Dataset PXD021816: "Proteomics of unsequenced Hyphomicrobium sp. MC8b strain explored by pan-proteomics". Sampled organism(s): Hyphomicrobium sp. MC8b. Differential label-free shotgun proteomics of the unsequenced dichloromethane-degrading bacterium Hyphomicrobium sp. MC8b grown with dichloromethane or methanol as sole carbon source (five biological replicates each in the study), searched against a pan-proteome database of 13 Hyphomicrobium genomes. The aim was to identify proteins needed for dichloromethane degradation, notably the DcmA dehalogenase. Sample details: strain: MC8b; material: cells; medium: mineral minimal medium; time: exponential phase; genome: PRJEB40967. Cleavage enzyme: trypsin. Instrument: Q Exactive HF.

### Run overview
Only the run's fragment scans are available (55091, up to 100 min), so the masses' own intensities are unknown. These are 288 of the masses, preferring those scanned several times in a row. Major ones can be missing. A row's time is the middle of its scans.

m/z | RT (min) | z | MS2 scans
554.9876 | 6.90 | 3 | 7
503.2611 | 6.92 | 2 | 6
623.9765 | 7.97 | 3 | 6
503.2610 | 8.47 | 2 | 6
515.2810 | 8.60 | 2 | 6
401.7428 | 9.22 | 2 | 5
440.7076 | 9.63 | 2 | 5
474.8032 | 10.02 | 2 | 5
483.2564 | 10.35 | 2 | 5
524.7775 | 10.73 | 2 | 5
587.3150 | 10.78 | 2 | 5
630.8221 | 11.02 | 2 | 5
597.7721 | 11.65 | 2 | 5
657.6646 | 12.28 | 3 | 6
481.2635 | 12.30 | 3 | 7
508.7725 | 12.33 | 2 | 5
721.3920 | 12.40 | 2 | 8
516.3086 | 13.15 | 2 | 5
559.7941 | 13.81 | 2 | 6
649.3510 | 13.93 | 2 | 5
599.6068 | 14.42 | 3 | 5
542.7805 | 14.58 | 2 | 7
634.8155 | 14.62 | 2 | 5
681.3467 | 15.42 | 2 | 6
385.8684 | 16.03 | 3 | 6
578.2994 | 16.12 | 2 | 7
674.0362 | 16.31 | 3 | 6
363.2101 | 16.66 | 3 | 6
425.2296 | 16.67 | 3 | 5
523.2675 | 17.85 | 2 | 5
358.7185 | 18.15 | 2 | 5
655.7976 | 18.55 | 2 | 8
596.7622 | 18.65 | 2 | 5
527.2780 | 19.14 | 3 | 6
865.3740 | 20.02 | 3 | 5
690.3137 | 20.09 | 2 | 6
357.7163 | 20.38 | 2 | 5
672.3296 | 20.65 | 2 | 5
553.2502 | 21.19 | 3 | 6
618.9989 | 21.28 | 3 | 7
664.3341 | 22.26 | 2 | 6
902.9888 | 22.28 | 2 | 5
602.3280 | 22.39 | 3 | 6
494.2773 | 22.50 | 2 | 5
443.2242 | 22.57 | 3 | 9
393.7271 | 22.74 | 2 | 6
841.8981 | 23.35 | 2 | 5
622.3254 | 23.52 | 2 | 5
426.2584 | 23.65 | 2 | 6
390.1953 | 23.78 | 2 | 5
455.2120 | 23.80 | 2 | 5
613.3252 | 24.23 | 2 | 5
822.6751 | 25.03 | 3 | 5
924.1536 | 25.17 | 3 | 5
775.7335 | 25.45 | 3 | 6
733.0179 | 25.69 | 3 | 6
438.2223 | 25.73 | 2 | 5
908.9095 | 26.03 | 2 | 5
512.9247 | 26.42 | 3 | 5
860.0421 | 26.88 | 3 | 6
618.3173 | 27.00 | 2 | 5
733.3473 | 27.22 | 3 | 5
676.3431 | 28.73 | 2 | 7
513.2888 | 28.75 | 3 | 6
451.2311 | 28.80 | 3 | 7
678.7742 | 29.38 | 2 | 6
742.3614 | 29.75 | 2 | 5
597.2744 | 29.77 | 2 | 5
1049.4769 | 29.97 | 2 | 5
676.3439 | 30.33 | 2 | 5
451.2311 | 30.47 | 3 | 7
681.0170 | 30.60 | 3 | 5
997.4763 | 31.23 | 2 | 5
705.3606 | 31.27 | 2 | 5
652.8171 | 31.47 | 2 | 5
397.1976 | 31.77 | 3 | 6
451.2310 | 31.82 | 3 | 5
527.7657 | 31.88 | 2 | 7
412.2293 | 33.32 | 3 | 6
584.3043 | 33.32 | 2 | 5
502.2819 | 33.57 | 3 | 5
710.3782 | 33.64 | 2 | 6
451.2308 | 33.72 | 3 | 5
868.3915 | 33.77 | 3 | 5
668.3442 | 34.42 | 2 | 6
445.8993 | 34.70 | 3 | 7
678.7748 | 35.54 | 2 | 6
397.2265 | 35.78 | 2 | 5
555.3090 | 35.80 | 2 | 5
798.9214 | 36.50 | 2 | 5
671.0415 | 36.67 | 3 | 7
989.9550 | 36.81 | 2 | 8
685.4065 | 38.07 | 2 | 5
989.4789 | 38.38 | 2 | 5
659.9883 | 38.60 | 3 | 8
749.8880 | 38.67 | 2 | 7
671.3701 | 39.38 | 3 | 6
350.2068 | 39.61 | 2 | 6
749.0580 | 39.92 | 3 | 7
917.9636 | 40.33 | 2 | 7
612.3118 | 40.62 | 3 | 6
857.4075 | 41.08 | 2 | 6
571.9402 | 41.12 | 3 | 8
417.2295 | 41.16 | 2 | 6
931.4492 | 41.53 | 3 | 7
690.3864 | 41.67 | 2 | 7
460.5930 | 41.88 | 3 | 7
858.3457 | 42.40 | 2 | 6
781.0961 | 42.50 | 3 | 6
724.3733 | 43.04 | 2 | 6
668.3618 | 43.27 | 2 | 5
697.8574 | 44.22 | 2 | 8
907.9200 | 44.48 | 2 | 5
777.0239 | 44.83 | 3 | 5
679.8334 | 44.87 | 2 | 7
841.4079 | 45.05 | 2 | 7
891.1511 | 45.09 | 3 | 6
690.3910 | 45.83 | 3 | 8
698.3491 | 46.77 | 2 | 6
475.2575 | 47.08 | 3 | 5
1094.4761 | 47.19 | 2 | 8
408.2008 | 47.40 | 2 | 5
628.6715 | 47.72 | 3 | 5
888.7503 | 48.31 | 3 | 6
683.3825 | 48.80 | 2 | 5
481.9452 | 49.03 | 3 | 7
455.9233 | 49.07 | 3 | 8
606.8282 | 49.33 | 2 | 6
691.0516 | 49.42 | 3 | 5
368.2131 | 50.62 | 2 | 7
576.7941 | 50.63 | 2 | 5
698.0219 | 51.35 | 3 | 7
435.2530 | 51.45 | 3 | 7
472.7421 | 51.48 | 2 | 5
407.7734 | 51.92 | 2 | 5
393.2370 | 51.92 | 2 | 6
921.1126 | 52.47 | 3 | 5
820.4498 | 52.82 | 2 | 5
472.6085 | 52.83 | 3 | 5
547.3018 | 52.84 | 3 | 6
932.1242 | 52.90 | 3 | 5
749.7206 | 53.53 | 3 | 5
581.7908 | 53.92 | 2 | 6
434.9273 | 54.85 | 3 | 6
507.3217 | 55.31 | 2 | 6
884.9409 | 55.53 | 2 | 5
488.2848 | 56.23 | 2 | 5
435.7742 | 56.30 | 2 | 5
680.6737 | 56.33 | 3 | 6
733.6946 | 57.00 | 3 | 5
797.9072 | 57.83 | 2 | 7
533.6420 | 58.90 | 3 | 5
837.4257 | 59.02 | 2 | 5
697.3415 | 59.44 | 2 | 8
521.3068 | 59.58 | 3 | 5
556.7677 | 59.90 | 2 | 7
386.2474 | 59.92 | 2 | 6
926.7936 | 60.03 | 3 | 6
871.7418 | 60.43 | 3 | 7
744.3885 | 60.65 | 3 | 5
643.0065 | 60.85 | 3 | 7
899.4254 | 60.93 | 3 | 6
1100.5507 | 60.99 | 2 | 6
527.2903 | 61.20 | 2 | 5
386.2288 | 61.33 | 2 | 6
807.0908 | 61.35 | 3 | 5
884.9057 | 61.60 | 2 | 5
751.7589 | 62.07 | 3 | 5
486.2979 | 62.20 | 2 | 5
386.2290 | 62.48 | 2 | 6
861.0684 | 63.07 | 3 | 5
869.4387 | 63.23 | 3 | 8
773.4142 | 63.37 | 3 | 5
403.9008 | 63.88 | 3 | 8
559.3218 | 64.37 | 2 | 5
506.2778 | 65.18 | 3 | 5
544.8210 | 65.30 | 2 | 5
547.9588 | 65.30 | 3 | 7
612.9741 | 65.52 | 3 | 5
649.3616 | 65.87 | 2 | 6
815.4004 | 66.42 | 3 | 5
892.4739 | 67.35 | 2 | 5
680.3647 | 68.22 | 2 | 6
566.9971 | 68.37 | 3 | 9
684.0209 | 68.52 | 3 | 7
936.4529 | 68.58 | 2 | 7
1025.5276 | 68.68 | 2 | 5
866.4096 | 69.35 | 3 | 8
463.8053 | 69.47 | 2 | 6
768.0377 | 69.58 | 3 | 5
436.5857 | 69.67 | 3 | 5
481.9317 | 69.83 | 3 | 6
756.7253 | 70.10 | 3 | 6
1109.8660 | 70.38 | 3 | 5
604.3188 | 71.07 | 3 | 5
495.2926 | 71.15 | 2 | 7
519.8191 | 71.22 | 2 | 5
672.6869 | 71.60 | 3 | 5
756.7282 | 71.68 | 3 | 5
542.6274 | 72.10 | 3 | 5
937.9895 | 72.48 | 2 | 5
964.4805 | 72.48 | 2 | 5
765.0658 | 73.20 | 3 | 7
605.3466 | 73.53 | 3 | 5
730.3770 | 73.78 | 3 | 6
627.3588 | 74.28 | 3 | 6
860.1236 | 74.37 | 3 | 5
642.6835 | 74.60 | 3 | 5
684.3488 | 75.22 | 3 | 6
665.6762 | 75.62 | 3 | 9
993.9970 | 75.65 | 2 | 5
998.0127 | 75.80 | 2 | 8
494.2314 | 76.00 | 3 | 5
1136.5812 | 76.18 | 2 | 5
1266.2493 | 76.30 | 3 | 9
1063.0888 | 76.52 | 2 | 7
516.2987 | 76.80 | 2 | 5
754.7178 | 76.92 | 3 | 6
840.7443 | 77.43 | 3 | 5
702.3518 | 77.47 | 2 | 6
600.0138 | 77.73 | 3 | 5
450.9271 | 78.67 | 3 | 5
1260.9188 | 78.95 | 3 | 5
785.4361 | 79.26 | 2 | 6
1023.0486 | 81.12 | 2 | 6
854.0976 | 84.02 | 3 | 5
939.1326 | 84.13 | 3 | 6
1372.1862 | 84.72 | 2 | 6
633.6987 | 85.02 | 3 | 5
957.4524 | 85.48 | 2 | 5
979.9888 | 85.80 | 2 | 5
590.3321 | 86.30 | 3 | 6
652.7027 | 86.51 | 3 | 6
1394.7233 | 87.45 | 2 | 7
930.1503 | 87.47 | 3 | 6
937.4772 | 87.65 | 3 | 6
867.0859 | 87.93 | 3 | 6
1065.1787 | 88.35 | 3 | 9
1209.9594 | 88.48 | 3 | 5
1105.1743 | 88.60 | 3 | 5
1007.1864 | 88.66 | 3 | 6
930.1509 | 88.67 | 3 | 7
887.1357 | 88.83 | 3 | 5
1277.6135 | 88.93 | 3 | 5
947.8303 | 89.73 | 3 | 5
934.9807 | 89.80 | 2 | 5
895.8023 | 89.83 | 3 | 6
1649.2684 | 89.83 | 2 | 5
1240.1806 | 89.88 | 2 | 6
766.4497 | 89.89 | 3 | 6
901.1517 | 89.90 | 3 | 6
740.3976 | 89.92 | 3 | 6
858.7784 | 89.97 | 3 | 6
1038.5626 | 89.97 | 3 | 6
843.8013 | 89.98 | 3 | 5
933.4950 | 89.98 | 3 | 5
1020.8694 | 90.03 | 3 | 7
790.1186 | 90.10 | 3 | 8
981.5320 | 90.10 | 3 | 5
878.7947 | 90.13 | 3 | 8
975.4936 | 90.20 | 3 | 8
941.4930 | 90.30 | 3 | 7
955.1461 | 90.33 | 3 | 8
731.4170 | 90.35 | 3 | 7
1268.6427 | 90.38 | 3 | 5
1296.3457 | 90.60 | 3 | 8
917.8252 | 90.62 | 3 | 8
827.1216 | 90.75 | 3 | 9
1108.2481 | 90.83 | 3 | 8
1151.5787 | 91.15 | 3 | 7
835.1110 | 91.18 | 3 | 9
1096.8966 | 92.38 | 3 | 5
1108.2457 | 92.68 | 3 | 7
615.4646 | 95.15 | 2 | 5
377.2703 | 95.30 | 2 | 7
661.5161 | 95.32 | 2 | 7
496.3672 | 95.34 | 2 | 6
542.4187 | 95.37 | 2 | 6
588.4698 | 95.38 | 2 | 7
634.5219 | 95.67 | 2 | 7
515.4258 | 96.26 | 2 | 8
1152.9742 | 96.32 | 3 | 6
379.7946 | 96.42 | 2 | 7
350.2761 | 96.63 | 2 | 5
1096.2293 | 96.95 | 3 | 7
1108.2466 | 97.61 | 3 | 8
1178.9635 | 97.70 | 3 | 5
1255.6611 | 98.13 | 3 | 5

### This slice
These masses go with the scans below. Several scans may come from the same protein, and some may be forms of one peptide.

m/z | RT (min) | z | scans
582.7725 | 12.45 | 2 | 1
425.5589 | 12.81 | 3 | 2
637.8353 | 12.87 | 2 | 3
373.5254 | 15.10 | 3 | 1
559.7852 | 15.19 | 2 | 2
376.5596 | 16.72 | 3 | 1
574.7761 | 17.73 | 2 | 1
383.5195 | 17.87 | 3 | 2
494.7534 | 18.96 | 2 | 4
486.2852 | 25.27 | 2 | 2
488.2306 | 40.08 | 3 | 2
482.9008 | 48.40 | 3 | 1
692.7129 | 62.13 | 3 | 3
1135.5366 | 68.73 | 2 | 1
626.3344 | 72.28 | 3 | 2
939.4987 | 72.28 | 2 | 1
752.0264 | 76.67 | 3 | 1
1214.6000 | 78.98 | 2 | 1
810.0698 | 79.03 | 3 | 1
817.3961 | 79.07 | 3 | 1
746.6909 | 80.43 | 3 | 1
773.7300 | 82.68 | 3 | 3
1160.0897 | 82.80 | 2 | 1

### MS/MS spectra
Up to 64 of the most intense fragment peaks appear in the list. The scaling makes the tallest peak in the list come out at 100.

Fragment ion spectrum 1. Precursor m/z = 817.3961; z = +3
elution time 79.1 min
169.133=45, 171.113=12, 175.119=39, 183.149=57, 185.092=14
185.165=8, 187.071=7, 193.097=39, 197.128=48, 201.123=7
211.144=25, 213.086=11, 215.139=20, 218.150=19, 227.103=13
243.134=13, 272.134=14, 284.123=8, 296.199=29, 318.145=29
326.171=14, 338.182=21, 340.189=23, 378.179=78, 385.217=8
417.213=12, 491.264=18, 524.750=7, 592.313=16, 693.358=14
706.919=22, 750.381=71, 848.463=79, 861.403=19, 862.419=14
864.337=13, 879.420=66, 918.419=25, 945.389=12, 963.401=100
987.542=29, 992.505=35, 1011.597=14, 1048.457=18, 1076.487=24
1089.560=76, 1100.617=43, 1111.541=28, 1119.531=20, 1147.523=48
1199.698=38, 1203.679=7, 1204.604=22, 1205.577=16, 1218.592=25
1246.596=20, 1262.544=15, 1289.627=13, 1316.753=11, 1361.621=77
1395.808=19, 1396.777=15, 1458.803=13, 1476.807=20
Labelled peaks: 963.40 = b10 | 378.18 = y3 | 1361.62 = b14 | 1089.56 = y10 | 750.38 = y7 | 879.42 = y8 | 183.15 = int. PL-28 | 197.13 = int. TI-18 | 1147.52 = b12 | 992.51 = y9 | 211.14 = int. PL | 1218.59 = a13 | 1076.49 = b11 | 340.19 = int. PLE | 338.18 = y6-18^2 | 1119.53 = a12 | 1246.60 = b13 | 215.14 = int. TI | 861.40 = y8-18 | 218.15 = y2 | 491.26 = y4 | 592.31 = y5 | 862.42 = y16^2 | 326.17 = int. PEV | 693.36 = y6 | 185.09 = int. DP-28 | 243.13 = int. LE | 227.10 = int. PE | 945.39 = b10-18 | 171.11 = int. AV | 213.09 = int. DP | 284.12 = int. EGP | 201.12 = y2-17 | 187.07 = int. GE
Call: VGTGEGPEVDIAVDPLEGTTIC(cam)AK with a sodium ion in place of a proton (+21.982 Da) (unlocalised)
Match confidence: high, 90%
Lower-ranked matches: none
Source protein: Fructose-1,6-bisphosphatase (SAMN04488557_1551, A0A1I7NCB8, Hyphomicrobium facile)

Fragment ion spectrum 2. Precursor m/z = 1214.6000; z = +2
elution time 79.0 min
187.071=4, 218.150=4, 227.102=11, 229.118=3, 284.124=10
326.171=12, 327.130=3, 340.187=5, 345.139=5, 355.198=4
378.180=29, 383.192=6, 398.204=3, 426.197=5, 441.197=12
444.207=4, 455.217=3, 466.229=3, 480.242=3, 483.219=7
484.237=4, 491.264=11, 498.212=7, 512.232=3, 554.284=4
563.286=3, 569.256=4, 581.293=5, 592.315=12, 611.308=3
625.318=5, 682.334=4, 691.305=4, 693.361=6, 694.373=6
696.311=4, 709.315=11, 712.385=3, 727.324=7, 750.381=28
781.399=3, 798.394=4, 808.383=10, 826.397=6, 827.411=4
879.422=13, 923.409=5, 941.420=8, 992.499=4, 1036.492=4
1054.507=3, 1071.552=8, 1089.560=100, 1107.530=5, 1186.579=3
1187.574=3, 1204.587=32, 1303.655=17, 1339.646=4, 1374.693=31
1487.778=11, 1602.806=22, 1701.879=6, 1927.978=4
Relative to scan 1, the neutral mass is about 21.98 Da lighter. The peaks in common include that scan's y3, y4, y5, y6, y7, y8, y9 and y10. Shifted by that mass: that scan's b10 to 941.42, b11 to 1054.51, b14 to 1339.65.
Labelled peaks: 1089.56 = y10 | 1204.59 = y11 | 1374.69 = y13 | 378.18 = y3 | 750.38 = y7 | 1602.81 = y15 | 1303.66 = y12 | 879.42 = y8 | 326.17 = int. PEV | 592.32 = y5 | 441.20 = int. PEVD | 1487.78 = y14 | 491.26 = y4 | 227.10 = int. PE | 709.32 = b8-18 | 808.38 = b9-18 | 284.12 = int. EGP | 1071.55 = y10-18 | 941.42 = b10 | 727.32 = b8 | 483.22 = b6-18 | 693.36 = y6 | 383.19 = int. GPEV | 1701.88 = y16 | 826.40 = b9 | 340.19 = int. PLE | 1107.53 = b12-18 | 625.32 = int. PEVDIA | 345.14 = int. GTGE | 426.20 = b5-18 | 923.41 = b10-18 | 187.07 = int. GE | 444.21 = b5 | 1036.49 = b11-18 | 1927.98 = y18 | 992.50 = y9 | 1339.65 = b14 | 554.28 = int. PEVDI | 798.39 = a9 | 218.15 = y2 | 455.22 = int. DPLE | 1054.51 = b11 | 1187.57 = y11-18+i | 1186.58 = y11-18 | 229.12 = int. EV
Call: VGTGEGPEVDIAVDPLEGTTIC(cam)AK
Match confidence: very high, 99%
Lower-ranked matches: none
Source protein: Fructose-1,6-bisphosphatase (SAMN04488557_1551, A0A1I7NCB8, Hyphomicrobium facile)

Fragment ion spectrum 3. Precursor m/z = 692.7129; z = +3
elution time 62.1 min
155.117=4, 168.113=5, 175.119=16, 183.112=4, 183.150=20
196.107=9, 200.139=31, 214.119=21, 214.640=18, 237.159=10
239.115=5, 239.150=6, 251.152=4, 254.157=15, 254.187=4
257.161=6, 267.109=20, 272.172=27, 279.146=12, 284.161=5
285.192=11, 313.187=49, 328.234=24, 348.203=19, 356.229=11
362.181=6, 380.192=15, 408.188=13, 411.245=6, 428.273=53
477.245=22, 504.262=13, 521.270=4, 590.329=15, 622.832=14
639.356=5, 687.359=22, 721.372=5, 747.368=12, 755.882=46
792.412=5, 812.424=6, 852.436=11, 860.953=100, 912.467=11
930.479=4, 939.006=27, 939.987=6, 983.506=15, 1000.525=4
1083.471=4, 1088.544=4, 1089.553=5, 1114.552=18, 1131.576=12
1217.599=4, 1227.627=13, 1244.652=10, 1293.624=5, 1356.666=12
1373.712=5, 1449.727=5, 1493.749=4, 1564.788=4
Labelled peaks: 860.95 = y14^2 | 428.27 = y3 | 755.88 = y12^2 | 200.14 = b2 | 939.01 = y16^2 | 272.17 = y2 | 328.23 = a4 | 687.36 = y11^2 | 477.25 = int. PIHE | 267.11 = int. HE | 348.20 = int. PIH | 214.64 = y3^2 | 1114.55 = y9-17 | 175.12 = y1 | 590.33 = int. PIHEI | 380.19 = int. IHE | 983.51 = y8-17 | 622.83 = y10^2 | 1227.63 = y10-17 | 1356.67 = y11-17 | 747.37 = y12-17^2 | 1131.58 = y9 | 852.44 = y14-17^2 | 285.19 = int. KGV | 356.23 = b4 | 912.47 = y7-17 | 1244.65 = y10 | 411.25 = y3-17 | 257.16 = b3 | 362.18 = int. IHE-18 | 239.15 = b3-18 | 812.42 = y13^2 | 1373.71 = y11 | 639.36 = y5-17 | 721.37 = int. PIHEIM | 239.12 = int. HE-28 | 930.48 = y16-17^2 | 251.15 = int. IH | 183.11 = b2-17 | 1493.75 = y12-17 | 1000.53 = y8
Call: AKGVPIHEIMAC(cam)ILDRPR
Match confidence: very high, 99%
Lower-ranked matches: none
Source protein: Fructose-1,6-bisphosphatase (SAMN04488557_1551, A0A1I7NCB8, Hyphomicrobium facile)

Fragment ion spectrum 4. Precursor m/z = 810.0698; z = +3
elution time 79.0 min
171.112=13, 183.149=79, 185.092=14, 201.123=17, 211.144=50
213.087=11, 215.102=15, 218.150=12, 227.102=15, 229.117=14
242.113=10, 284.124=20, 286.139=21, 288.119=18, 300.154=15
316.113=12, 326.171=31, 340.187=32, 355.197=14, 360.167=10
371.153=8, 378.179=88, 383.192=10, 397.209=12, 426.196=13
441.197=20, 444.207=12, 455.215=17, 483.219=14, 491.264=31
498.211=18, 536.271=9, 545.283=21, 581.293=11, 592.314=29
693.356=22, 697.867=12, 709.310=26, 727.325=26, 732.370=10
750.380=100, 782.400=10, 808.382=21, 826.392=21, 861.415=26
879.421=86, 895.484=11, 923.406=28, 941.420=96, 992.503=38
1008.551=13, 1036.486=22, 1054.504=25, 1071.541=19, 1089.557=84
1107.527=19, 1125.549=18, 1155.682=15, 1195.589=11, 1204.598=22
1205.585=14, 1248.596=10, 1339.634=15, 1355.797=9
The same neutral mass as scan 2, at another charge and at about the same time. Shared peaks include scan 2's y3, y4, y5, y6, y7, y8, y9 and y10.
Labelled peaks: 750.38 = y7 | 941.42 = b10 | 378.18 = y3 | 879.42 = y8 | 1089.56 = y10 | 183.15 = int. PL-28 | 211.14 = int. PL | 992.50 = y9 | 340.19 = int. PLE | 491.26 = y4 | 326.17 = int. PEV | 592.31 = y5 | 923.41 = b10-18 | 709.31 = b8-18 | 861.42 = y8-18 | 727.33 = b8 | 1054.50 = b11 | 693.36 = y6 | 1036.49 = b11-18 | 545.28 = y10^2 | 808.38 = b9-18 | 826.39 = b9 | 286.14 = int. AVD | 284.12 = int. EGP | 441.20 = int. PEVD | 1107.53 = b12-18 | 1071.54 = y10-18 | 288.12 = int. TGE | 1125.55 = b12 | 455.22 = int. DPLE | 201.12 = y2-17 | 215.10 = int. VD | 227.10 = int. PE | 1339.63 = b14 | 300.15 = int. DIA | 483.22 = b6-18 | 185.09 = int. DP-28 | 229.12 = int. EV | 426.20 = b5-18 | 171.11 = int. AV | 444.21 = b5 | 218.15 = y2 | 397.21 = int. PLEG | 213.09 = int. DP | 383.19 = int. GPEV | 732.37 = y7-18 | 360.17 = y3-18
Call: VGTGEGPEVDIAVDPLEGTTIC(cam)AK
Match confidence: very high, 98%
Lower-ranked matches: none
Source protein: Fructose-1,6-bisphosphatase (SAMN04488557_1551, A0A1I7NCB8, Hyphomicrobium facile)

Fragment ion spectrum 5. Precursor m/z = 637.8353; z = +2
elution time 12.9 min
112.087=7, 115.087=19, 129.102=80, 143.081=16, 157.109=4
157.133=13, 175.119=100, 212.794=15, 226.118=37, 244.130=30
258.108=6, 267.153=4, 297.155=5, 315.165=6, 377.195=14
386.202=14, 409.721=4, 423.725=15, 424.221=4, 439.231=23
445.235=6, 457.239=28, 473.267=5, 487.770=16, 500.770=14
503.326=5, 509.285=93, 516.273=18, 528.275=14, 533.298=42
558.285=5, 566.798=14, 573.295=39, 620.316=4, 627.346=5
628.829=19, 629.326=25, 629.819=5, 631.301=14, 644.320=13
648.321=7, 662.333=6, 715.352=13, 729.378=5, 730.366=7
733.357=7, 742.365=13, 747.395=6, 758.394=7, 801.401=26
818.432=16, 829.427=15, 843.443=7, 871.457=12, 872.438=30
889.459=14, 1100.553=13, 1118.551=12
Labelled peaks: 175.12 = y1 | 509.29 = y9^2 | 533.30 = y4 | 244.13 = int. DK | 872.44 = y8-17 | 457.24 = b5 | 801.40 = y7-17 | 629.33 = precursor-17^2 | 439.23 = b5-18 | 628.83 = precursor-18^2 | 115.09 = a2 | 516.27 = y4-17 | 143.08 = b2 | 818.43 = y7 | 528.28 = b6 | 500.77 = y9-17^2 | 566.80 = y10^2 | 386.20 = b4 | 631.30 = y5-17 | 889.46 = y8 | 1100.55 = b11 | 742.37 = b8 | 871.46 = y8-18 | 112.09 = R-17 immonium | 648.32 = y5 | 730.37 = y6-17 | 258.11 = b3 | 747.40 = y6 | 315.17 = int. ADK | 445.24 = y8^2 | 729.38 = y6-18 | 558.29 = y10-17^2 | 627.35 = b7 | 409.72 = y7^2 | 157.11 = y1-18
Call: AADKAAVDAMRR
Match confidence: very high, 99%
Lower-ranked matches: none
Source protein: Fructose-1,6-bisphosphatase (SAMN04488557_1551, A0A1I7NCB8, Hyphomicrobium facile)

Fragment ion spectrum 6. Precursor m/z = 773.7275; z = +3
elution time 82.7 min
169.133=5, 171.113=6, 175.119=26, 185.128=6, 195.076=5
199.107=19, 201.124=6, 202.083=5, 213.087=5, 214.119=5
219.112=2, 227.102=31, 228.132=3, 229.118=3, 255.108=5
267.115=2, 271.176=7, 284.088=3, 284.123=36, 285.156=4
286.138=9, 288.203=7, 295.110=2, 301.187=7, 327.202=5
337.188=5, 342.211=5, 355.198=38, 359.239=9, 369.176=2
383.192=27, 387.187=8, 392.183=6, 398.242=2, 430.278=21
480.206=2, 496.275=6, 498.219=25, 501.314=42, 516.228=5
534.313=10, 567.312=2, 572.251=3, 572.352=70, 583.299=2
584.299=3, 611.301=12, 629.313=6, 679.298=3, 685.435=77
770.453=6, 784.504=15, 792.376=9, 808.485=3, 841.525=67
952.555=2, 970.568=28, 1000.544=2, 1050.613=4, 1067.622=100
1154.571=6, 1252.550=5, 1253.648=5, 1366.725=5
Labelled peaks: 1067.62 = y11 | 685.44 = y7 | 572.35 = y6 | 841.53 = y9 | 501.31 = y5 | 284.12 = int. PEG | 227.10 = int. PE | 970.57 = y10 | 383.19 = b4-18 | 175.12 = y1 | 498.22 = b5-18 | 430.28 = y4 | 199.11 = int. PE-28 | 784.50 = y8 | 611.30 = b6-18 | 534.31 = y11^2 | 359.24 = y3 | 286.14 = int. GID | 792.38 = b7 | 387.19 = int. TGID | 271.18 = y2-17 | 288.20 = y2 | 201.12 = int. ID-28 | 629.31 = b6 | 185.13 = int. LA | 392.18 = int. DIY | 496.28 = int. PEGVL | 171.11 = int. GI | 327.20 = int. LAAA | 213.09 = b2-18 | 516.23 = b5 | 1252.55 = b13 | 202.08 = int. GSG | 214.12 = int. AAA | 342.21 = y3-17 | 285.16 = int. AAAA | 229.12 = int. ID | 267.12 = int. YM-28 | 295.11 = int. YM | 952.56 = y10-18 | 567.31 = int. PEGVLA
Call: ETGIDIYMGSGGAPEGVLAAAALR
Match confidence: very high, 99%
Lower-ranked matches: none
Source protein: Fructose-1,6-bisphosphatase (SAMN04488557_1551, A0A1I7NCB8, Hyphomicrobium facile)

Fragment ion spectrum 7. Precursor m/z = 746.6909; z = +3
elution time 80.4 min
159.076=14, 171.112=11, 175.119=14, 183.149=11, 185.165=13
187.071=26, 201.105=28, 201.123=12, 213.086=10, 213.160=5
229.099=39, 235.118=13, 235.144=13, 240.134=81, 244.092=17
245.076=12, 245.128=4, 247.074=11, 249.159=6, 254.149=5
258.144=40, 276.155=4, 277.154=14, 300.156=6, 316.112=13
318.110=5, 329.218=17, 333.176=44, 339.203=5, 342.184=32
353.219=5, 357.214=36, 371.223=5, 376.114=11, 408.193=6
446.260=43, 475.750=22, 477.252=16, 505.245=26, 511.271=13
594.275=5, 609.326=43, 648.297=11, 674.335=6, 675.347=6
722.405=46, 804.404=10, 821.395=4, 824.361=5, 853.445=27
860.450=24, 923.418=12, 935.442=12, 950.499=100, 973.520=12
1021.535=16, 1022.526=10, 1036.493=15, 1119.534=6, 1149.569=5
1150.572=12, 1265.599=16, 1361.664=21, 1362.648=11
Labelled peaks: 950.50 = y8 | 240.13 = b3-18 | 722.41 = y6 | 333.18 = y3 | 446.26 = y4 | 609.33 = y5 | 258.14 = b3 | 229.10 = int. PM | 357.21 = b4 | 342.18 = int. PML | 201.11 = int. PM-28 | 853.45 = y7 | 505.25 = int. PMLY | 187.07 = int. GE | 475.75 = y8^2 | 329.22 = a4 | 244.09 = int. GEG | 1021.54 = y9 | 1265.60 = y11 | 277.15 = int. LY | 159.08 = b2 | 316.11 = int. EGE | 185.17 = int. VI-28 | 511.27 = y9^2 | 201.12 = int. TV | 1150.57 = y10 | 245.08 = int. DE | 171.11 = int. IG | 376.11 = int. EMD | 247.07 = int. MD | 675.35 = int. PMLYIG | 408.19 = int. MLY | 300.16 = int. IGE | 249.16 = int. LY-28 | 1119.53 = precursor^2 | 339.20 = b4-18 | 213.16 = int. VI | 318.11 = int. GEM | 276.16 = y2
Call: GTVVIGEGEMDEAPMLYIGEK
Match confidence: very high, 99%
Lower-ranked matches: none
Source protein: Fructose-1,6-bisphosphatase (SAMN04488557_1551, A0A1I7NCB8, Hyphomicrobium facile)

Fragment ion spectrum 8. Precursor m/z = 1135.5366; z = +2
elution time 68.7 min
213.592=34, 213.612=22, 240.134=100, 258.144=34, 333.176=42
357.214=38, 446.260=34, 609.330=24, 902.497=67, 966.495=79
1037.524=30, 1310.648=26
Relative to scan 7, this peptide measures about 32.01 Da heavier. Recurring here: that scan's b3, b4, y3 and y4.
Labelled peaks: 240.13 = b3-18 | 966.50 = y8 | 902.50 = y8-64 | 333.18 = y3 | 357.21 = b4 | 446.26 = y4 | 258.14 = b3 | 1037.52 = y9
Call: GTVVIGEGEM(ox)DEAPM(ox)LYIGEK
Match confidence: high, 90%
Lower-ranked matches: none
Source protein: Fructose-1,6-bisphosphatase (SAMN04488557_1551, A0A1I7NCB8, Hyphomicrobium facile)

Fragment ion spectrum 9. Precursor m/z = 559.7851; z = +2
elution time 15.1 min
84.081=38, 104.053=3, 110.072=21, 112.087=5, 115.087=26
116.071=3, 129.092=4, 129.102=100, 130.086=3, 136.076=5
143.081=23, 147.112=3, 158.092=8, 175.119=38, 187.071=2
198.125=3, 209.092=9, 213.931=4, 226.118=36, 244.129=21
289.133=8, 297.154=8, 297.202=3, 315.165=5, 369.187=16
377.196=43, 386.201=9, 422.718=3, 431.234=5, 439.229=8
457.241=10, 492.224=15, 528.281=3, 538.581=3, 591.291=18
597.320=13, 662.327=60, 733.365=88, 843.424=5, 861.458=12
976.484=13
Compared with scan 5, the neutral mass is about 156.10 Da lighter. Shared peaks include that scan's b2, b4, b5, b6 and y1. Moved by the same mass: scan 5's y4 to 377.20 (y3 here), y5 to 492.22 (y4 here), y6 to 591.29 (y5 here), y7 to 662.33 (y6 here), y8 to 733.37 (y7 here).
Labelled peaks: 733.37 = y7 | 662.33 = y6 | 377.20 = y3 | 175.12 = y1 | 84.08 = K-17 immonium | 115.09 = a2 | 143.08 = b2 | 244.13 = int. DK | 591.29 = y5 | 492.22 = y4 | 976.48 = y9 | 861.46 = y8 | 457.24 = b5 | 386.20 = b4 | 158.09 = y1-17 | 289.13 = y2-17 | 439.23 = b5-18 | 431.23 = y8^2 | 112.09 = R-17 immonium | 315.17 = int. ADK | 422.72 = y8-17^2 | 528.28 = b6 | 104.05 = M immonium | 187.07 = int. AD
Call: AADKAAVDAMR
Match confidence: very high, 99%
Lower-ranked matches: none
Source protein: Fructose-1,6-bisphosphatase (SAMN04488557_1551, A0A1I7NCB8, Hyphomicrobium facile)

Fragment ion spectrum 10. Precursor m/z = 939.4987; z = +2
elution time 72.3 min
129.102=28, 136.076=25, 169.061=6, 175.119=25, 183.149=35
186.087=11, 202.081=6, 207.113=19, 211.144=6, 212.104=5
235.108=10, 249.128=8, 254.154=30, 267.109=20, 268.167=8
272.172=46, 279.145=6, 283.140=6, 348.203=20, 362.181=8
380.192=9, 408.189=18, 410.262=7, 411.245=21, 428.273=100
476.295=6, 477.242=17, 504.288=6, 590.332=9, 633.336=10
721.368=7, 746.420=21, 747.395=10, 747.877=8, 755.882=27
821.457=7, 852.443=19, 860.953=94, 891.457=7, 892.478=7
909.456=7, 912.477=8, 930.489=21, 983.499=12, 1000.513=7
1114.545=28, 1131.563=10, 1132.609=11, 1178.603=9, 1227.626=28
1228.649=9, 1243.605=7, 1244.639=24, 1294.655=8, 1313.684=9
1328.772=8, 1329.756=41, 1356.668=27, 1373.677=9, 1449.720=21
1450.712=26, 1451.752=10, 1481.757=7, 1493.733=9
Labelled peaks: 428.27 = y3 | 860.95 = y14^2 | 272.17 = y2 | 183.15 = int. PI-28 | 1114.55 = y9-17 | 1227.63 = y10-17 | 129.10 = a2 | 1356.67 = y11-17 | 755.88 = y12^2 | 1450.71 = b13+i | 175.12 = y1 | 930.49 = precursor-17^2 | 1449.72 = b13 | 411.25 = y3-17 | 746.42 = b7 | 267.11 = int. HE | 348.20 = int. PIH | 852.44 = y14-17^2 | 477.24 = int. PIHE | 983.50 = y8-17 | 633.34 = b6 | 1131.56 = y9 | 1493.73 = y12-17 | 590.33 = int. PIHEI | 380.19 = int. IHE | 362.18 = int. IHE-18 | 912.48 = y7-17 | 721.37 = int. PIHEIM | 410.26 = y3-18 | 211.14 = int. PI | 476.30 = a5 | 504.29 = b5
Call: GVPIHEIMAC(cam)ILDRPR picked at isotope +1
Match confidence: very high, 99%
Lower-ranked matches: none
Source protein: Fructose-1,6-bisphosphatase (SAMN04488557_1551, A0A1I7NCB8, Hyphomicrobium facile)

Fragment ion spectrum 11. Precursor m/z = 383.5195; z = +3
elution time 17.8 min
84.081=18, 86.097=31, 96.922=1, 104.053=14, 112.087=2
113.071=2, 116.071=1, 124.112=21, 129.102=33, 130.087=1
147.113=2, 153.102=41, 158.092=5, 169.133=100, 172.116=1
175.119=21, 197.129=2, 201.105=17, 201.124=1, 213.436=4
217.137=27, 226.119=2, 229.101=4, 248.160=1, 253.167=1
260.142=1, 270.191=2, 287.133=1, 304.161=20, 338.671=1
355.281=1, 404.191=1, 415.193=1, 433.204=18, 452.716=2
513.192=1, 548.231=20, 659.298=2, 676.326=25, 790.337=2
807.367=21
Labelled peaks: 86.10 = L/I immonium | 217.14 = a2 | 676.33 = y5 | 807.37 = y6 | 175.12 = y1 | 304.16 = y2 | 548.23 = y4 | 84.08 = K-17 immonium | 433.20 = y3 | 201.11 = int. MP-28 | 104.05 = M immonium | 158.09 = y1-17 | 229.10 = int. MP | 112.09 = R-17 immonium | 659.30 = y5-17 | 452.72 = y7^2 | 790.34 = y6-17 | 338.67 = y5^2 | 260.14 = int. MK | 287.13 = y2-17 | 415.19 = y3-18 | 404.19 = y6^2
Call: LMPMKDEER
Match confidence: very high, 99%
Lower-ranked matches: none
Source protein: a variant or close relative of Fructose-1,6-bisphosphatase (SAMN04488557_1551, A0A1I7NCB8, Hyphomicrobium facile)

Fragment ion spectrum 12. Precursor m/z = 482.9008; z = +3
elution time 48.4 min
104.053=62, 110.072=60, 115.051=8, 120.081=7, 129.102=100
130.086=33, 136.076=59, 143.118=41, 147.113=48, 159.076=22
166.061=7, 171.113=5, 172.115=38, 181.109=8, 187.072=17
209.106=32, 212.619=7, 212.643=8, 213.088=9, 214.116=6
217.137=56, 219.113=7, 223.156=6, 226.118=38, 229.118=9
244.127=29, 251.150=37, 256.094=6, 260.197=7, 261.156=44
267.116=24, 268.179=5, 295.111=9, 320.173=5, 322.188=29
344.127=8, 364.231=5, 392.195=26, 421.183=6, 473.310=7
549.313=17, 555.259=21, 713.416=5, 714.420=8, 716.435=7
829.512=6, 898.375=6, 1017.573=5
Labelled peaks: 129.10 = y1-18 | 104.05 = M immonium | 110.07 = H immonium | 136.08 = Y immonium | 147.11 = y1 | 261.16 = y2 | 143.12 = int. GL-28 | 251.15 = int. LH | 130.09 = y1-17 | 322.19 = int. LHA | 244.13 = y2-17 | 392.20 = y3 | 267.12 = int. MY-28 | 555.26 = y4 | 549.31 = b6 | 295.11 = int. MY | 213.09 = int. PD | 344.13 = int. PDM | 115.05 = b2 | 421.18 = int. HAPD | 223.16 = int. LH-28 | 898.38 = y7 | 364.23 = int. LLH | 171.11 = int. GL
Call: GGLLHAPDMYMNK
Match confidence: very high, 99%
Lower-ranked matches: none
Source protein: Fructose-1,6-bisphosphatase (SAMN04488557_1551, A0A1I7NCB8, Hyphomicrobium facile)

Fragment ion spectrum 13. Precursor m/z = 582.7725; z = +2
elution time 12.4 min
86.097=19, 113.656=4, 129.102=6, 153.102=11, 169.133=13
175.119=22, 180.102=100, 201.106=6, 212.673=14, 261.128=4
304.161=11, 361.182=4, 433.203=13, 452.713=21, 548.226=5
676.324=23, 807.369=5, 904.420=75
Compared with scan 11, this peptide measures about 15.99 Da heavier. The peaks in common include scan 11's y1, y2, y3, y4, y5, y6 and y7^2.
Labelled peaks: 904.42 = y7 | 676.32 = y5 | 175.12 = y1 | 452.71 = y7^2 | 86.10 = L/I immonium | 433.20 = y3 | 304.16 = y2 | 548.23 = y4 | 807.37 = y6 | 261.13 = b2
Call: LM(ox)PMKDEER
Match confidence: very high, 99%
Lower-ranked matches: none
Source protein: a variant or close relative of Fructose-1,6-bisphosphatase (SAMN04488557_1551, A0A1I7NCB8, Hyphomicrobium facile)

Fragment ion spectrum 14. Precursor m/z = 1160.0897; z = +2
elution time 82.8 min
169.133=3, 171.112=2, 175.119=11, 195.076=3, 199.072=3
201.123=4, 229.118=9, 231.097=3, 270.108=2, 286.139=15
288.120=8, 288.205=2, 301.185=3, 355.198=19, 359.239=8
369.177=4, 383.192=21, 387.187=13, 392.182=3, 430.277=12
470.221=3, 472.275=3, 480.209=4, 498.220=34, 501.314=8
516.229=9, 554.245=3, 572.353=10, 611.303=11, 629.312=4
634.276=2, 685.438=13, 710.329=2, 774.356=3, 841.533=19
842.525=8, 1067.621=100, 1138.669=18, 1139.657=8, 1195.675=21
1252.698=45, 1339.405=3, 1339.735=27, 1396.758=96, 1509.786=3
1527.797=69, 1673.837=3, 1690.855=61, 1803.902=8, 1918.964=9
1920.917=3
The same neutral mass as scan 6, in a different charge state and at about the same time. Shared peaks include scan 6's y2, y3, y4, y5, y6, y7, y9 and y11.
Labelled peaks: 1067.62 = y11 | 1396.76 = y16 | 1527.80 = y17 | 1690.86 = y18 | 1252.70 = y14 | 498.22 = b5-18 | 1339.74 = y15 | 383.19 = b4-18 | 1195.68 = y13 | 841.53 = y9 | 1138.67 = y12 | 286.14 = int. GID | 685.44 = y7 | 387.19 = int. TGID | 430.28 = y4 | 611.30 = b6-18 | 175.12 = y1 | 572.35 = y6 | 1918.96 = y20 | 516.23 = b5 | 229.12 = int. ID | 359.24 = y3 | 501.31 = y5 | 288.12 = b3 | 629.31 = b6 | 201.12 = int. ID-28 | 392.18 = int. DIY | 231.10 = b2 | 774.36 = b7-18 | 1509.79 = y17-18 | 1673.84 = y18-17 | 288.21 = y2 | 270.11 = b3-18 | 171.11 = int. GI
Call: ETGIDIYMGSGGAPEGVLAAAALR
Match confidence: very high, 99%
Lower-ranked matches: none
Source protein: Fructose-1,6-bisphosphatase (SAMN04488557_1551, A0A1I7NCB8, Hyphomicrobium facile)

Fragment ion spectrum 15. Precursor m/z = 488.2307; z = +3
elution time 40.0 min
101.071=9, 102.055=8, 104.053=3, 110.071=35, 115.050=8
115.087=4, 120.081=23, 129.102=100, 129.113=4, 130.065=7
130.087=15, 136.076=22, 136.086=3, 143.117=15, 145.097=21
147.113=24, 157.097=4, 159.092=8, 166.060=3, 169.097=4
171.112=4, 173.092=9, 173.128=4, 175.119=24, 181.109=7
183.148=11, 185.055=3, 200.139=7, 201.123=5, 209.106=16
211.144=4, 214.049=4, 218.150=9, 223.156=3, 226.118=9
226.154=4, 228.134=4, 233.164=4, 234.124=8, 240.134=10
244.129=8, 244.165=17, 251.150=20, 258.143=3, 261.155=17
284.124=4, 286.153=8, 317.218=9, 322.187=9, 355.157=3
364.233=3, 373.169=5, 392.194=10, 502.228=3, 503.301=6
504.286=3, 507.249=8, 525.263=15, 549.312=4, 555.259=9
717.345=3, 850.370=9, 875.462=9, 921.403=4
Relative to scan 12, the neutral mass is about 15.99 Da heavier. The peaks in common include that scan's b2, b6, y1, y2, y3 and y4.
Labelled peaks: 129.10 = y1-18 | 110.07 = H immonium | 147.11 = y1 | 136.08 = Y immonium | 261.16 = y2 | 130.09 = y1-17 | 392.19 = y3 | 555.26 = y4 | 322.19 = int. LHA | 850.37 = y7-64 | 115.05 = b2 | 244.13 = y2-17 | 200.14 = a3 | 549.31 = b6 | 284.12 = int. APD | 228.13 = b3 | 104.05 = M immonium | 364.23 = int. LLH
Call: GGLLHAPDM(ox)YMNK
Match confidence: very high, 99%
Lower-ranked matches: none
Source protein: Fructose-1,6-bisphosphatase (SAMN04488557_1551, A0A1I7NCB8, Hyphomicrobium facile)

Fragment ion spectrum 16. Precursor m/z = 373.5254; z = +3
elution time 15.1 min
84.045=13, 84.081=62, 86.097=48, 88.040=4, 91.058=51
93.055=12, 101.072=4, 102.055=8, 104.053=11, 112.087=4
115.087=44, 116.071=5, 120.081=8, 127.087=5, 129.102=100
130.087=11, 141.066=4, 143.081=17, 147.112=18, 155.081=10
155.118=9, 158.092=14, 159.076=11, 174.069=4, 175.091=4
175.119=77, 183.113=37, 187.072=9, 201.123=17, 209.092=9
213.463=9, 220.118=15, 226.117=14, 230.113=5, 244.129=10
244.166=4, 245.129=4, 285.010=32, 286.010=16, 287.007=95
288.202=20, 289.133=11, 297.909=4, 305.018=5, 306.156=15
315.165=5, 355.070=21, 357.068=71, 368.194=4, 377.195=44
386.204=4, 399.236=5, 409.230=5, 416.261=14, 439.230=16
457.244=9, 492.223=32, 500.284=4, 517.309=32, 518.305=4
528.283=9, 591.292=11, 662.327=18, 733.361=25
Same neutral mass as scan 9, at another charge and at about the same time. Recurring here: scan 9's b5, b6, y1, y3, y4, y5, y6 and y7.
Labelled peaks: 175.12 = y1 | 84.08 = K-17 immonium | 115.09 = a2 | 377.20 = y3 | 492.22 = y4 | 733.36 = y7 | 662.33 = y6 | 143.08 = b2 | 439.23 = b5-18 | 220.12 = b5-18^2 | 306.16 = y2 | 158.09 = y1-17 | 591.29 = y5 | 104.05 = M immonium | 289.13 = y2-17 | 457.24 = b5 | 528.28 = b6 | 230.11 = a3 | 315.17 = int. ADK | 88.04 = D immonium | 386.20 = b4 | 112.09 = R-17 immonium | 500.28 = a6 | 368.19 = b4-18
Call: AADKAAVDAMR
Match confidence: very high, 99%
Lower-ranked matches: none
Source protein: Fructose-1,6-bisphosphatase (SAMN04488557_1551, A0A1I7NCB8, Hyphomicrobium facile)

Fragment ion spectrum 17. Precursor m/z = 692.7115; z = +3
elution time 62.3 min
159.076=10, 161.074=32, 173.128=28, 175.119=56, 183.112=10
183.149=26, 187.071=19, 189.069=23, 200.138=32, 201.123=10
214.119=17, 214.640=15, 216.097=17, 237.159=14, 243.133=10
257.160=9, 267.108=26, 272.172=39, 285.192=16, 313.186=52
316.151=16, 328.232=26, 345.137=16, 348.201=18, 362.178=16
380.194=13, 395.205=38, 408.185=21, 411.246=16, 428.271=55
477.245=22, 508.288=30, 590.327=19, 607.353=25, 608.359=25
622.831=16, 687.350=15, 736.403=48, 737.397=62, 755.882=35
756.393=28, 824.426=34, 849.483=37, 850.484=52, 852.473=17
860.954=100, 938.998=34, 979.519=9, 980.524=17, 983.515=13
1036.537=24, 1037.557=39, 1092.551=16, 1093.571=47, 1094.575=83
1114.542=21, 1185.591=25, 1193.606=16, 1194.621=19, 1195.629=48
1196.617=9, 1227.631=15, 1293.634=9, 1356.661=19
Same precursor as scan 3 and at about the same time. Shared peaks include that scan's y2, y3, y3^2, y10^2, y11^2, y12^2, y14^2 and y16^2.
Labelled peaks: 860.95 = y14^2 | 175.12 = y1 | 428.27 = y3 | 272.17 = y2 | 755.88 = y12^2 | 939.00 = y16^2 | 200.14 = b2 | 477.25 = int. PIHE | 1114.54 = y9-17 | 590.33 = int. PIHEI | 1356.66 = y11-17 | 348.20 = int. PIH | 285.19 = int. KGV | 411.25 = y3-17 | 622.83 = y10^2 | 214.64 = y3^2 | 1227.63 = y10-17 | 687.35 = y11^2 | 380.19 = int. IHE | 983.52 = y8-17 | 183.11 = b2-17 | 257.16 = b3
Call: AKGVPIHEIMAC(cam)ILDRPR
Match confidence: very high, 99%
Lower-ranked matches: none
Source protein: Fructose-1,6-bisphosphatase (SAMN04488557_1551, A0A1I7NCB8, Hyphomicrobium facile)
Further peaks fit a co-eluting peptide: GMTGGEIEVLGYR (2+), giving 189.07 = b2 | 395.21 = y3 | 508.29 = y4 | 607.35 = y5 | 849.48 = y7 | 1193.61 = y11

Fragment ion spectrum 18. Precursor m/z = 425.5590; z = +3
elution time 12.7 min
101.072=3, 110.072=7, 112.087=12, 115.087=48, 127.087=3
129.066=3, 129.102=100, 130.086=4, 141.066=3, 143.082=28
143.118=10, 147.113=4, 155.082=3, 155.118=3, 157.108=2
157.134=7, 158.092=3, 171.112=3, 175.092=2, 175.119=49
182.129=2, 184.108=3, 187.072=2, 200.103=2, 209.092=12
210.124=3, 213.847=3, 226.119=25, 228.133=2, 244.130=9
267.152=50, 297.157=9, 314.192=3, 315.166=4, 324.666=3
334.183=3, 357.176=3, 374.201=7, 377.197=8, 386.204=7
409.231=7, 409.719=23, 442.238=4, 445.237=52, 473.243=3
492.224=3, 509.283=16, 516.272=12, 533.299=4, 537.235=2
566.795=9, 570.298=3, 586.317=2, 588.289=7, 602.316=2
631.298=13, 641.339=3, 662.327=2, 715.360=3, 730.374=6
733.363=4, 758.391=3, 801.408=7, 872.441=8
The same neutral mass as scan 5, at another charge and at about the same time. Shared peaks include that scan's b2, b4, y1, y4, y7^2, y8^2, y9^2 and y10^2.
Labelled peaks: 445.24 = y8^2 | 267.15 = y4^2 | 175.12 = y1 | 115.09 = a2 | 143.08 = b2 | 409.72 = y7^2 | 509.28 = y9^2 | 631.30 = y5-17 | 112.09 = R-17 immonium | 516.27 = y4-17 | 143.12 = int. AV-28 | 566.80 = y10^2 | 244.13 = int. DK | 872.44 = y8-17 | 386.20 = b4 | 374.20 = y6^2 | 801.41 = y7-17 | 533.30 = y4 | 315.17 = int. ADK | 324.67 = y5^2 | 314.19 = y2-17 | 171.11 = int. AV | 357.18 = int. AAVD | 158.09 = y1-17 | 187.07 = int. AD | 157.11 = y1-18 | 602.32 = y11^2
Call: AADKAAVDAMRR
Match confidence: very high, 99%
Lower-ranked matches: none
Source protein: Fructose-1,6-bisphosphatase (SAMN04488557_1551, A0A1I7NCB8, Hyphomicrobium facile)

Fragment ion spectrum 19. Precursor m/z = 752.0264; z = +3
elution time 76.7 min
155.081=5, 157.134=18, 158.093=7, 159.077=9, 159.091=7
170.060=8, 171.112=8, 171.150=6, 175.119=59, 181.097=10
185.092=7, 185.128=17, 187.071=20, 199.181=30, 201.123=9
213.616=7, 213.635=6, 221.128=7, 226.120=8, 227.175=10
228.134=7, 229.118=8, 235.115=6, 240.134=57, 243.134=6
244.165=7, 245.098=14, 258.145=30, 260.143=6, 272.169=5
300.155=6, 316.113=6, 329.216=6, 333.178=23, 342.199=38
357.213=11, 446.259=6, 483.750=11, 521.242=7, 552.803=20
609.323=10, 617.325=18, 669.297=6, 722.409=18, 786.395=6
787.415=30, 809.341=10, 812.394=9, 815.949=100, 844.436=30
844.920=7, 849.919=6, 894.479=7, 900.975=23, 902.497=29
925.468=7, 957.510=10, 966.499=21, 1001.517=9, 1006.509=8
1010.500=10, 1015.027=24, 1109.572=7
Compared with scan 8, this peptide measures about 16.00 Da lighter. Shared peaks include scan 8's b3, b4, y3, y4 and y8.
Labelled peaks: 240.13 = b3-18 | 258.15 = b3 | 902.50 = y8-64 | 333.18 = y3 | 966.50 = y8 | 722.41 = y6 | 483.75 = y8^2 | 357.21 = b4 | 609.32 = y5 | 159.08 = b2 | 521.24 = int. PM(ox)LY | 446.26 = y4 | 300.16 = int. IGE | 316.11 = int. EGE | 329.22 = a4
Call: GTVVIGEGEMDEAPM(ox)LYIGEK
Match confidence: high, 90%
Lower-ranked matches: none
Source protein: Fructose-1,6-bisphosphatase (SAMN04488557_1551, A0A1I7NCB8, Hyphomicrobium facile)

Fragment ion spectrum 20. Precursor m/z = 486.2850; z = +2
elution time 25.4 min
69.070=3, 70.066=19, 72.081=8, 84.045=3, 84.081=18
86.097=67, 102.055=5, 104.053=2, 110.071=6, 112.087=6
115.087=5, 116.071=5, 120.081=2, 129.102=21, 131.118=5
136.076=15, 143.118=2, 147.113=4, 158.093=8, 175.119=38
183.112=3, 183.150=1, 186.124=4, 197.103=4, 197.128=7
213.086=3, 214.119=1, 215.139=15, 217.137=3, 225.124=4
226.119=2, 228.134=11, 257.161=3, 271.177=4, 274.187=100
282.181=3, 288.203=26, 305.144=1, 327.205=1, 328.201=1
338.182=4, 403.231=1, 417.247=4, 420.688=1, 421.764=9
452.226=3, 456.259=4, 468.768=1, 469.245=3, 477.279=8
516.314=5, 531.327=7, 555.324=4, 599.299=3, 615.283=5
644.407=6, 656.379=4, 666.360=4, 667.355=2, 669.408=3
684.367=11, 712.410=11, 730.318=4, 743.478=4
Labelled peaks: 86.10 = L/I immonium | 175.12 = y1 | 288.20 = y2 | 215.14 = a2 | 684.37 = b6 | 712.41 = y6-17 | 421.76 = y7^2 | 158.09 = y1-17 | 477.28 = precursor-18^2 | 72.08 = V immonium | 112.09 = R-17 immonium | 102.06 = a1 | 516.31 = y4 | 225.12 = b2-18 | 456.26 = b4 | 417.25 = y3 | 666.36 = b6-18 | 555.32 = b5 | 271.18 = y2-17 | 84.05 = E-18 immonium | 328.20 = y5-17^2
Call: ELGRVEIR
Match confidence: very high, 99%
Lower-ranked matches: none
Source protein: Fructose-1,6-bisphosphatase (SAMN04488557_1551, A0A1I7NCB8, Hyphomicrobium facile)
Further peaks fit a co-eluting peptide: INVIKEVR (2+), giving 228.13 = b2 | 274.19 = y2 | 327.21 = b3 | 403.23 = y3 | 531.33 = y4 | 644.41 = y5 | 743.48 = y6

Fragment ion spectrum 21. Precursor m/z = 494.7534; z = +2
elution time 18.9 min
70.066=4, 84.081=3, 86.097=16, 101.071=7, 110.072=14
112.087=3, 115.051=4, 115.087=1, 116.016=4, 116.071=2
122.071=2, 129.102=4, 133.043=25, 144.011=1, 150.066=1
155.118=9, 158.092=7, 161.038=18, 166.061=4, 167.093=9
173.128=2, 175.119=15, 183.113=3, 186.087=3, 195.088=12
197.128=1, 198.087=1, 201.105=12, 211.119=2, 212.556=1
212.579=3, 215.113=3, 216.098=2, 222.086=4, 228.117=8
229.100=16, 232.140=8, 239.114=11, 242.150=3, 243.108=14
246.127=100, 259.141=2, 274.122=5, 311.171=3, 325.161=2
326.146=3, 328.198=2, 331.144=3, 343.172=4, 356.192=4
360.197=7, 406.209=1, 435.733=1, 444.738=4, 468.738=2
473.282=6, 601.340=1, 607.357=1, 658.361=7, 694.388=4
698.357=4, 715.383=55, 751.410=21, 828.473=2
Labelled peaks: 246.13 = a2 | 715.38 = y7 | 133.04 = a1 | 86.10 = L/I immonium | 175.12 = y1 | 243.11 = int. GGQ | 232.14 = y2 | 101.07 = Q immonium | 658.36 = y6 | 360.20 = y3 | 158.09 = y1-17 | 473.28 = y4 | 274.12 = b2 | 343.17 = y3-17 | 115.05 = int. GG | 356.19 = int. IGGQ | 698.36 = y7-17 | 242.15 = int. QI | 215.11 = y2-17 | 112.09 = R-17 immonium | 186.09 = int. GQ | 331.14 = b3 | 828.47 = y8 | 601.34 = y5
Call: C(cam)IGGQIQGR
Match confidence: very high, 99%
Lower-ranked matches: none
Source protein: Fructose-1,6-bisphosphatase (SAMN04488557_1551, A0A1I7NCB8, Hyphomicrobium facile)

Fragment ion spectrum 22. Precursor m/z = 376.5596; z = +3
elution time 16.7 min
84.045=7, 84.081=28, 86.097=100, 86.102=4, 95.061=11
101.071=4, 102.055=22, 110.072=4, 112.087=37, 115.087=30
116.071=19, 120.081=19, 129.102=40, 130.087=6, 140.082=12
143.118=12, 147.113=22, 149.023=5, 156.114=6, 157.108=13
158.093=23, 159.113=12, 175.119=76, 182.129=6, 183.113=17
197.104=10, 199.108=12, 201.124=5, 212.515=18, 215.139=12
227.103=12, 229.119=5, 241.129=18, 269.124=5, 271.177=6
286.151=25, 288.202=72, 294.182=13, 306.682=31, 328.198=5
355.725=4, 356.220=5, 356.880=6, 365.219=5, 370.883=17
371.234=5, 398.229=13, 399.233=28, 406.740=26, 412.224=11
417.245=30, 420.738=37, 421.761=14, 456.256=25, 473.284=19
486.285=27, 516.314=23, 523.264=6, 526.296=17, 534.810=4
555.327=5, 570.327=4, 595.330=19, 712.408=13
Against scan 20, the neutral mass is about 156.10 Da heavier. Recurring here: scan 20's y1, y2, y3, y4 and y7^2.
Labelled peaks: 86.10 = L/I immonium | 175.12 = y1 | 288.20 = y2 | 420.74 = b7^2 | 112.09 = R-17 immonium | 306.68 = b5^2 | 417.25 = y3 | 399.23 = b3 | 486.29 = y8^2 | 286.15 = b2 | 456.26 = b4 | 516.31 = y4 | 158.09 = y1-17 | 102.06 = E immonium | 595.33 = b5-17 | 370.88 = precursor-17^3 | 421.76 = y7^2 | 157.11 = y1-18 | 712.41 = y6-17 | 412.22 = b7-17^2 | 84.05 = E-18 immonium | 271.18 = y2-17 | 365.22 = y6^2 | 356.22 = b6^2 | 201.12 = int. VE-28 | 229.12 = int. VE | 269.12 = b2-17 | 328.20 = y5-17^2
Call: RELGRVEIR
Match confidence: very high, 99%
Lower-ranked matches: none
Source protein: Fructose-1,6-bisphosphatase (SAMN04488557_1551, A0A1I7NCB8, Hyphomicrobium facile)

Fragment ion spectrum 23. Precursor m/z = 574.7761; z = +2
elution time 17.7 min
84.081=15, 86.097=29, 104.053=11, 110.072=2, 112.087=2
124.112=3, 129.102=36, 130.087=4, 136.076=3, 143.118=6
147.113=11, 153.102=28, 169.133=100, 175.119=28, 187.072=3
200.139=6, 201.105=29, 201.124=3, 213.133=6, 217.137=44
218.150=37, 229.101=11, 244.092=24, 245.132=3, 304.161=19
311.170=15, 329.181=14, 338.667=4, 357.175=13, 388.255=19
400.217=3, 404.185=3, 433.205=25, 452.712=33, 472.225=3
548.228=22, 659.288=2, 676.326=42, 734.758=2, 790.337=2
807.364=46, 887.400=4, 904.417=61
The same neutral mass as scan 11, in a different charge state and at about the same time. The peaks in common include that scan's y2, y3, y4, y5, y5^2, y6, y6^2 and y7^2.
Labelled peaks: 904.42 = y7 | 807.36 = y6 | 217.14 = a2 | 676.33 = y5 | 452.71 = y7^2 | 86.10 = L/I immonium | 201.11 = int. MP-28 | 175.12 = y1 | 433.21 = y3 | 548.23 = y4 | 304.16 = y2 | 84.08 = K-17 immonium | 229.10 = int. MP | 104.05 = M immonium | 887.40 = y7-17 | 338.67 = y5^2 | 245.13 = b2 | 472.23 = int. PMKD | 404.19 = y6^2 | 790.34 = y6-17 | 112.09 = R-17 immonium
Call: LMPMKDEER
Match confidence: very high, 99%
Lower-ranked matches: none
Source protein: a variant or close relative of Fructose-1,6-bisphosphatase (SAMN04488557_1551, A0A1I7NCB8, Hyphomicrobium facile)

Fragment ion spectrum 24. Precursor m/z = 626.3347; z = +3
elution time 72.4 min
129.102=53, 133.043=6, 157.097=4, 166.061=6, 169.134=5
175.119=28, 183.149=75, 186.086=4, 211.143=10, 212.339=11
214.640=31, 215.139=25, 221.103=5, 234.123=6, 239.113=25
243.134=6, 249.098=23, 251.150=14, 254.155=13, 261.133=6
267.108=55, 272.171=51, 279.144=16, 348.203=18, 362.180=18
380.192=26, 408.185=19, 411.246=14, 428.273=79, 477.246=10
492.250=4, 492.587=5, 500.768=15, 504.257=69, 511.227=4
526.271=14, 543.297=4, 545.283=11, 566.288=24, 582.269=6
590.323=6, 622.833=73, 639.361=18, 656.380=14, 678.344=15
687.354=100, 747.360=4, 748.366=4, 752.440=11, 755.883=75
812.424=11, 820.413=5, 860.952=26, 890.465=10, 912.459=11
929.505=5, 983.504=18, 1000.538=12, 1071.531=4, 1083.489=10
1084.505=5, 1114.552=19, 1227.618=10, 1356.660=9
Relative to scan 17, this peptide measures about 199.13 Da lighter. The peaks in common include that scan's y1, y2, y3, y3^2, y10^2, y11^2, y12^2 and y14^2.
Labelled peaks: 687.35 = y11^2 | 428.27 = y3 | 183.15 = int. PI-28 | 755.88 = y12^2 | 622.83 = y10^2 | 267.11 = int. HE | 129.10 = a2 | 272.17 = y2 | 214.64 = y3^2 | 175.12 = y1 | 380.19 = int. IHE | 860.95 = y14^2 | 239.11 = int. HE-28 | 215.14 = int. EI-28 | 566.29 = y9^2 | 249.10 = int. HE-18 | 1114.55 = y9-17 | 639.36 = y5-17 | 362.18 = int. IHE-18 | 983.50 = y8-17 | 348.20 = int. PIH | 500.77 = y8^2 | 678.34 = y11-18^2 | 526.27 = y4-17 | 411.25 = y3-17 | 251.15 = int. IH | 656.38 = y5 | 1000.54 = y8 | 812.42 = y13^2 | 752.44 = y6-17 | 211.14 = int. PI | 477.25 = int. PIHE | 133.04 = C(cam) immonium | 243.13 = int. EI | 929.51 = y7 | 157.10 = b2 | 543.30 = y4
Call: GVPIHEIMAC(cam)ILDRPR
Match confidence: very high, 99%
Lower-ranked matches: none
Source protein: Fructose-1,6-bisphosphatase (SAMN04488557_1551, A0A1I7NCB8, Hyphomicrobium facile)

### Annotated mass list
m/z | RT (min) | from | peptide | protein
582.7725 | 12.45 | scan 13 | LM(ox)PMKDEER | a variant or close relative of Fructose-1,6-bisphosphatase (A0A1I7NCB8)
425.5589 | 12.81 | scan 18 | AADKAAVDAMRR | Fructose-1,6-bisphosphatase (A0A1I7NCB8)
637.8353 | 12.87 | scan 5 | AADKAAVDAMRR | Fructose-1,6-bisphosphatase (A0A1I7NCB8)
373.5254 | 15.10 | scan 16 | AADKAAVDAMR | Fructose-1,6-bisphosphatase (A0A1I7NCB8)
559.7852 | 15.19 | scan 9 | AADKAAVDAMR | Fructose-1,6-bisphosphatase (A0A1I7NCB8)
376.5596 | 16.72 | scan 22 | RELGRVEIR | Fructose-1,6-bisphosphatase (A0A1I7NCB8)
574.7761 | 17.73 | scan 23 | LMPMKDEER | a variant or close relative of Fructose-1,6-bisphosphatase (A0A1I7NCB8)
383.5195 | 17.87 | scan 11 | LMPMKDEER | a variant or close relative of Fructose-1,6-bisphosphatase (A0A1I7NCB8)
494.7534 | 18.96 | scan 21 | C(cam)IGGQIQGR | Fructose-1,6-bisphosphatase (A0A1I7NCB8)
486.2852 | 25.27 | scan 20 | ELGRVEIR | Fructose-1,6-bisphosphatase (A0A1I7NCB8)
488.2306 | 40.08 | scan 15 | GGLLHAPDM(ox)YMNK | Fructose-1,6-bisphosphatase (A0A1I7NCB8)
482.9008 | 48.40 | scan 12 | GGLLHAPDMYMNK | Fructose-1,6-bisphosphatase (A0A1I7NCB8)
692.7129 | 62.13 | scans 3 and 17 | AKGVPIHEIMAC(cam)ILDRPR | Fructose-1,6-bisphosphatase (A0A1I7NCB8)
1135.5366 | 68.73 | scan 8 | GTVVIGEGEM(ox)DEAPM(ox)LYIGEK | Fructose-1,6-bisphosphatase (A0A1I7NCB8)
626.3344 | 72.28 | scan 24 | GVPIHEIMAC(cam)ILDRPR | Fructose-1,6-bisphosphatase (A0A1I7NCB8)
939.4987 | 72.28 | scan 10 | GVPIHEIMAC(cam)ILDRPR picked at isotope +1 | Fructose-1,6-bisphosphatase (A0A1I7NCB8)
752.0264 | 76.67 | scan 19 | GTVVIGEGEMDEAPM(ox)LYIGEK | Fructose-1,6-bisphosphatase (A0A1I7NCB8)
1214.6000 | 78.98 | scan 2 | VGTGEGPEVDIAVDPLEGTTIC(cam)AK | Fructose-1,6-bisphosphatase (A0A1I7NCB8)
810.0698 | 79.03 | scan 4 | VGTGEGPEVDIAVDPLEGTTIC(cam)AK | Fructose-1,6-bisphosphatase (A0A1I7NCB8)
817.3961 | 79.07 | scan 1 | VGTGEGPEVDIAVDPLEGTTIC(cam)AK + a sodium ion in place of a proton (+21.982 Da) (site open) | Fructose-1,6-bisphosphatase (A0A1I7NCB8)
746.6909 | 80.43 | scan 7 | GTVVIGEGEMDEAPMLYIGEK | Fructose-1,6-bisphosphatase (A0A1I7NCB8)
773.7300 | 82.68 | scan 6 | ETGIDIYMGSGGAPEGVLAAAALR | Fructose-1,6-bisphosphatase (A0A1I7NCB8)
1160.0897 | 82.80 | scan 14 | ETGIDIYMGSGGAPEGVLAAAALR | Fructose-1,6-bisphosphatase (A0A1I7NCB8)

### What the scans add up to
- Scans 1, 2, 3, 4, 5, 6, 7, 8, 9, 10, 11, 12, 13, 14, 15, 16, 17, 18, 19, 20, 21, 22, 23 and 24: 12 peptides of Fructose-1,6-bisphosphatase (SAMN04488557_1551, A0A1I7NCB8, Hyphomicrobium facile) or of its close relatives.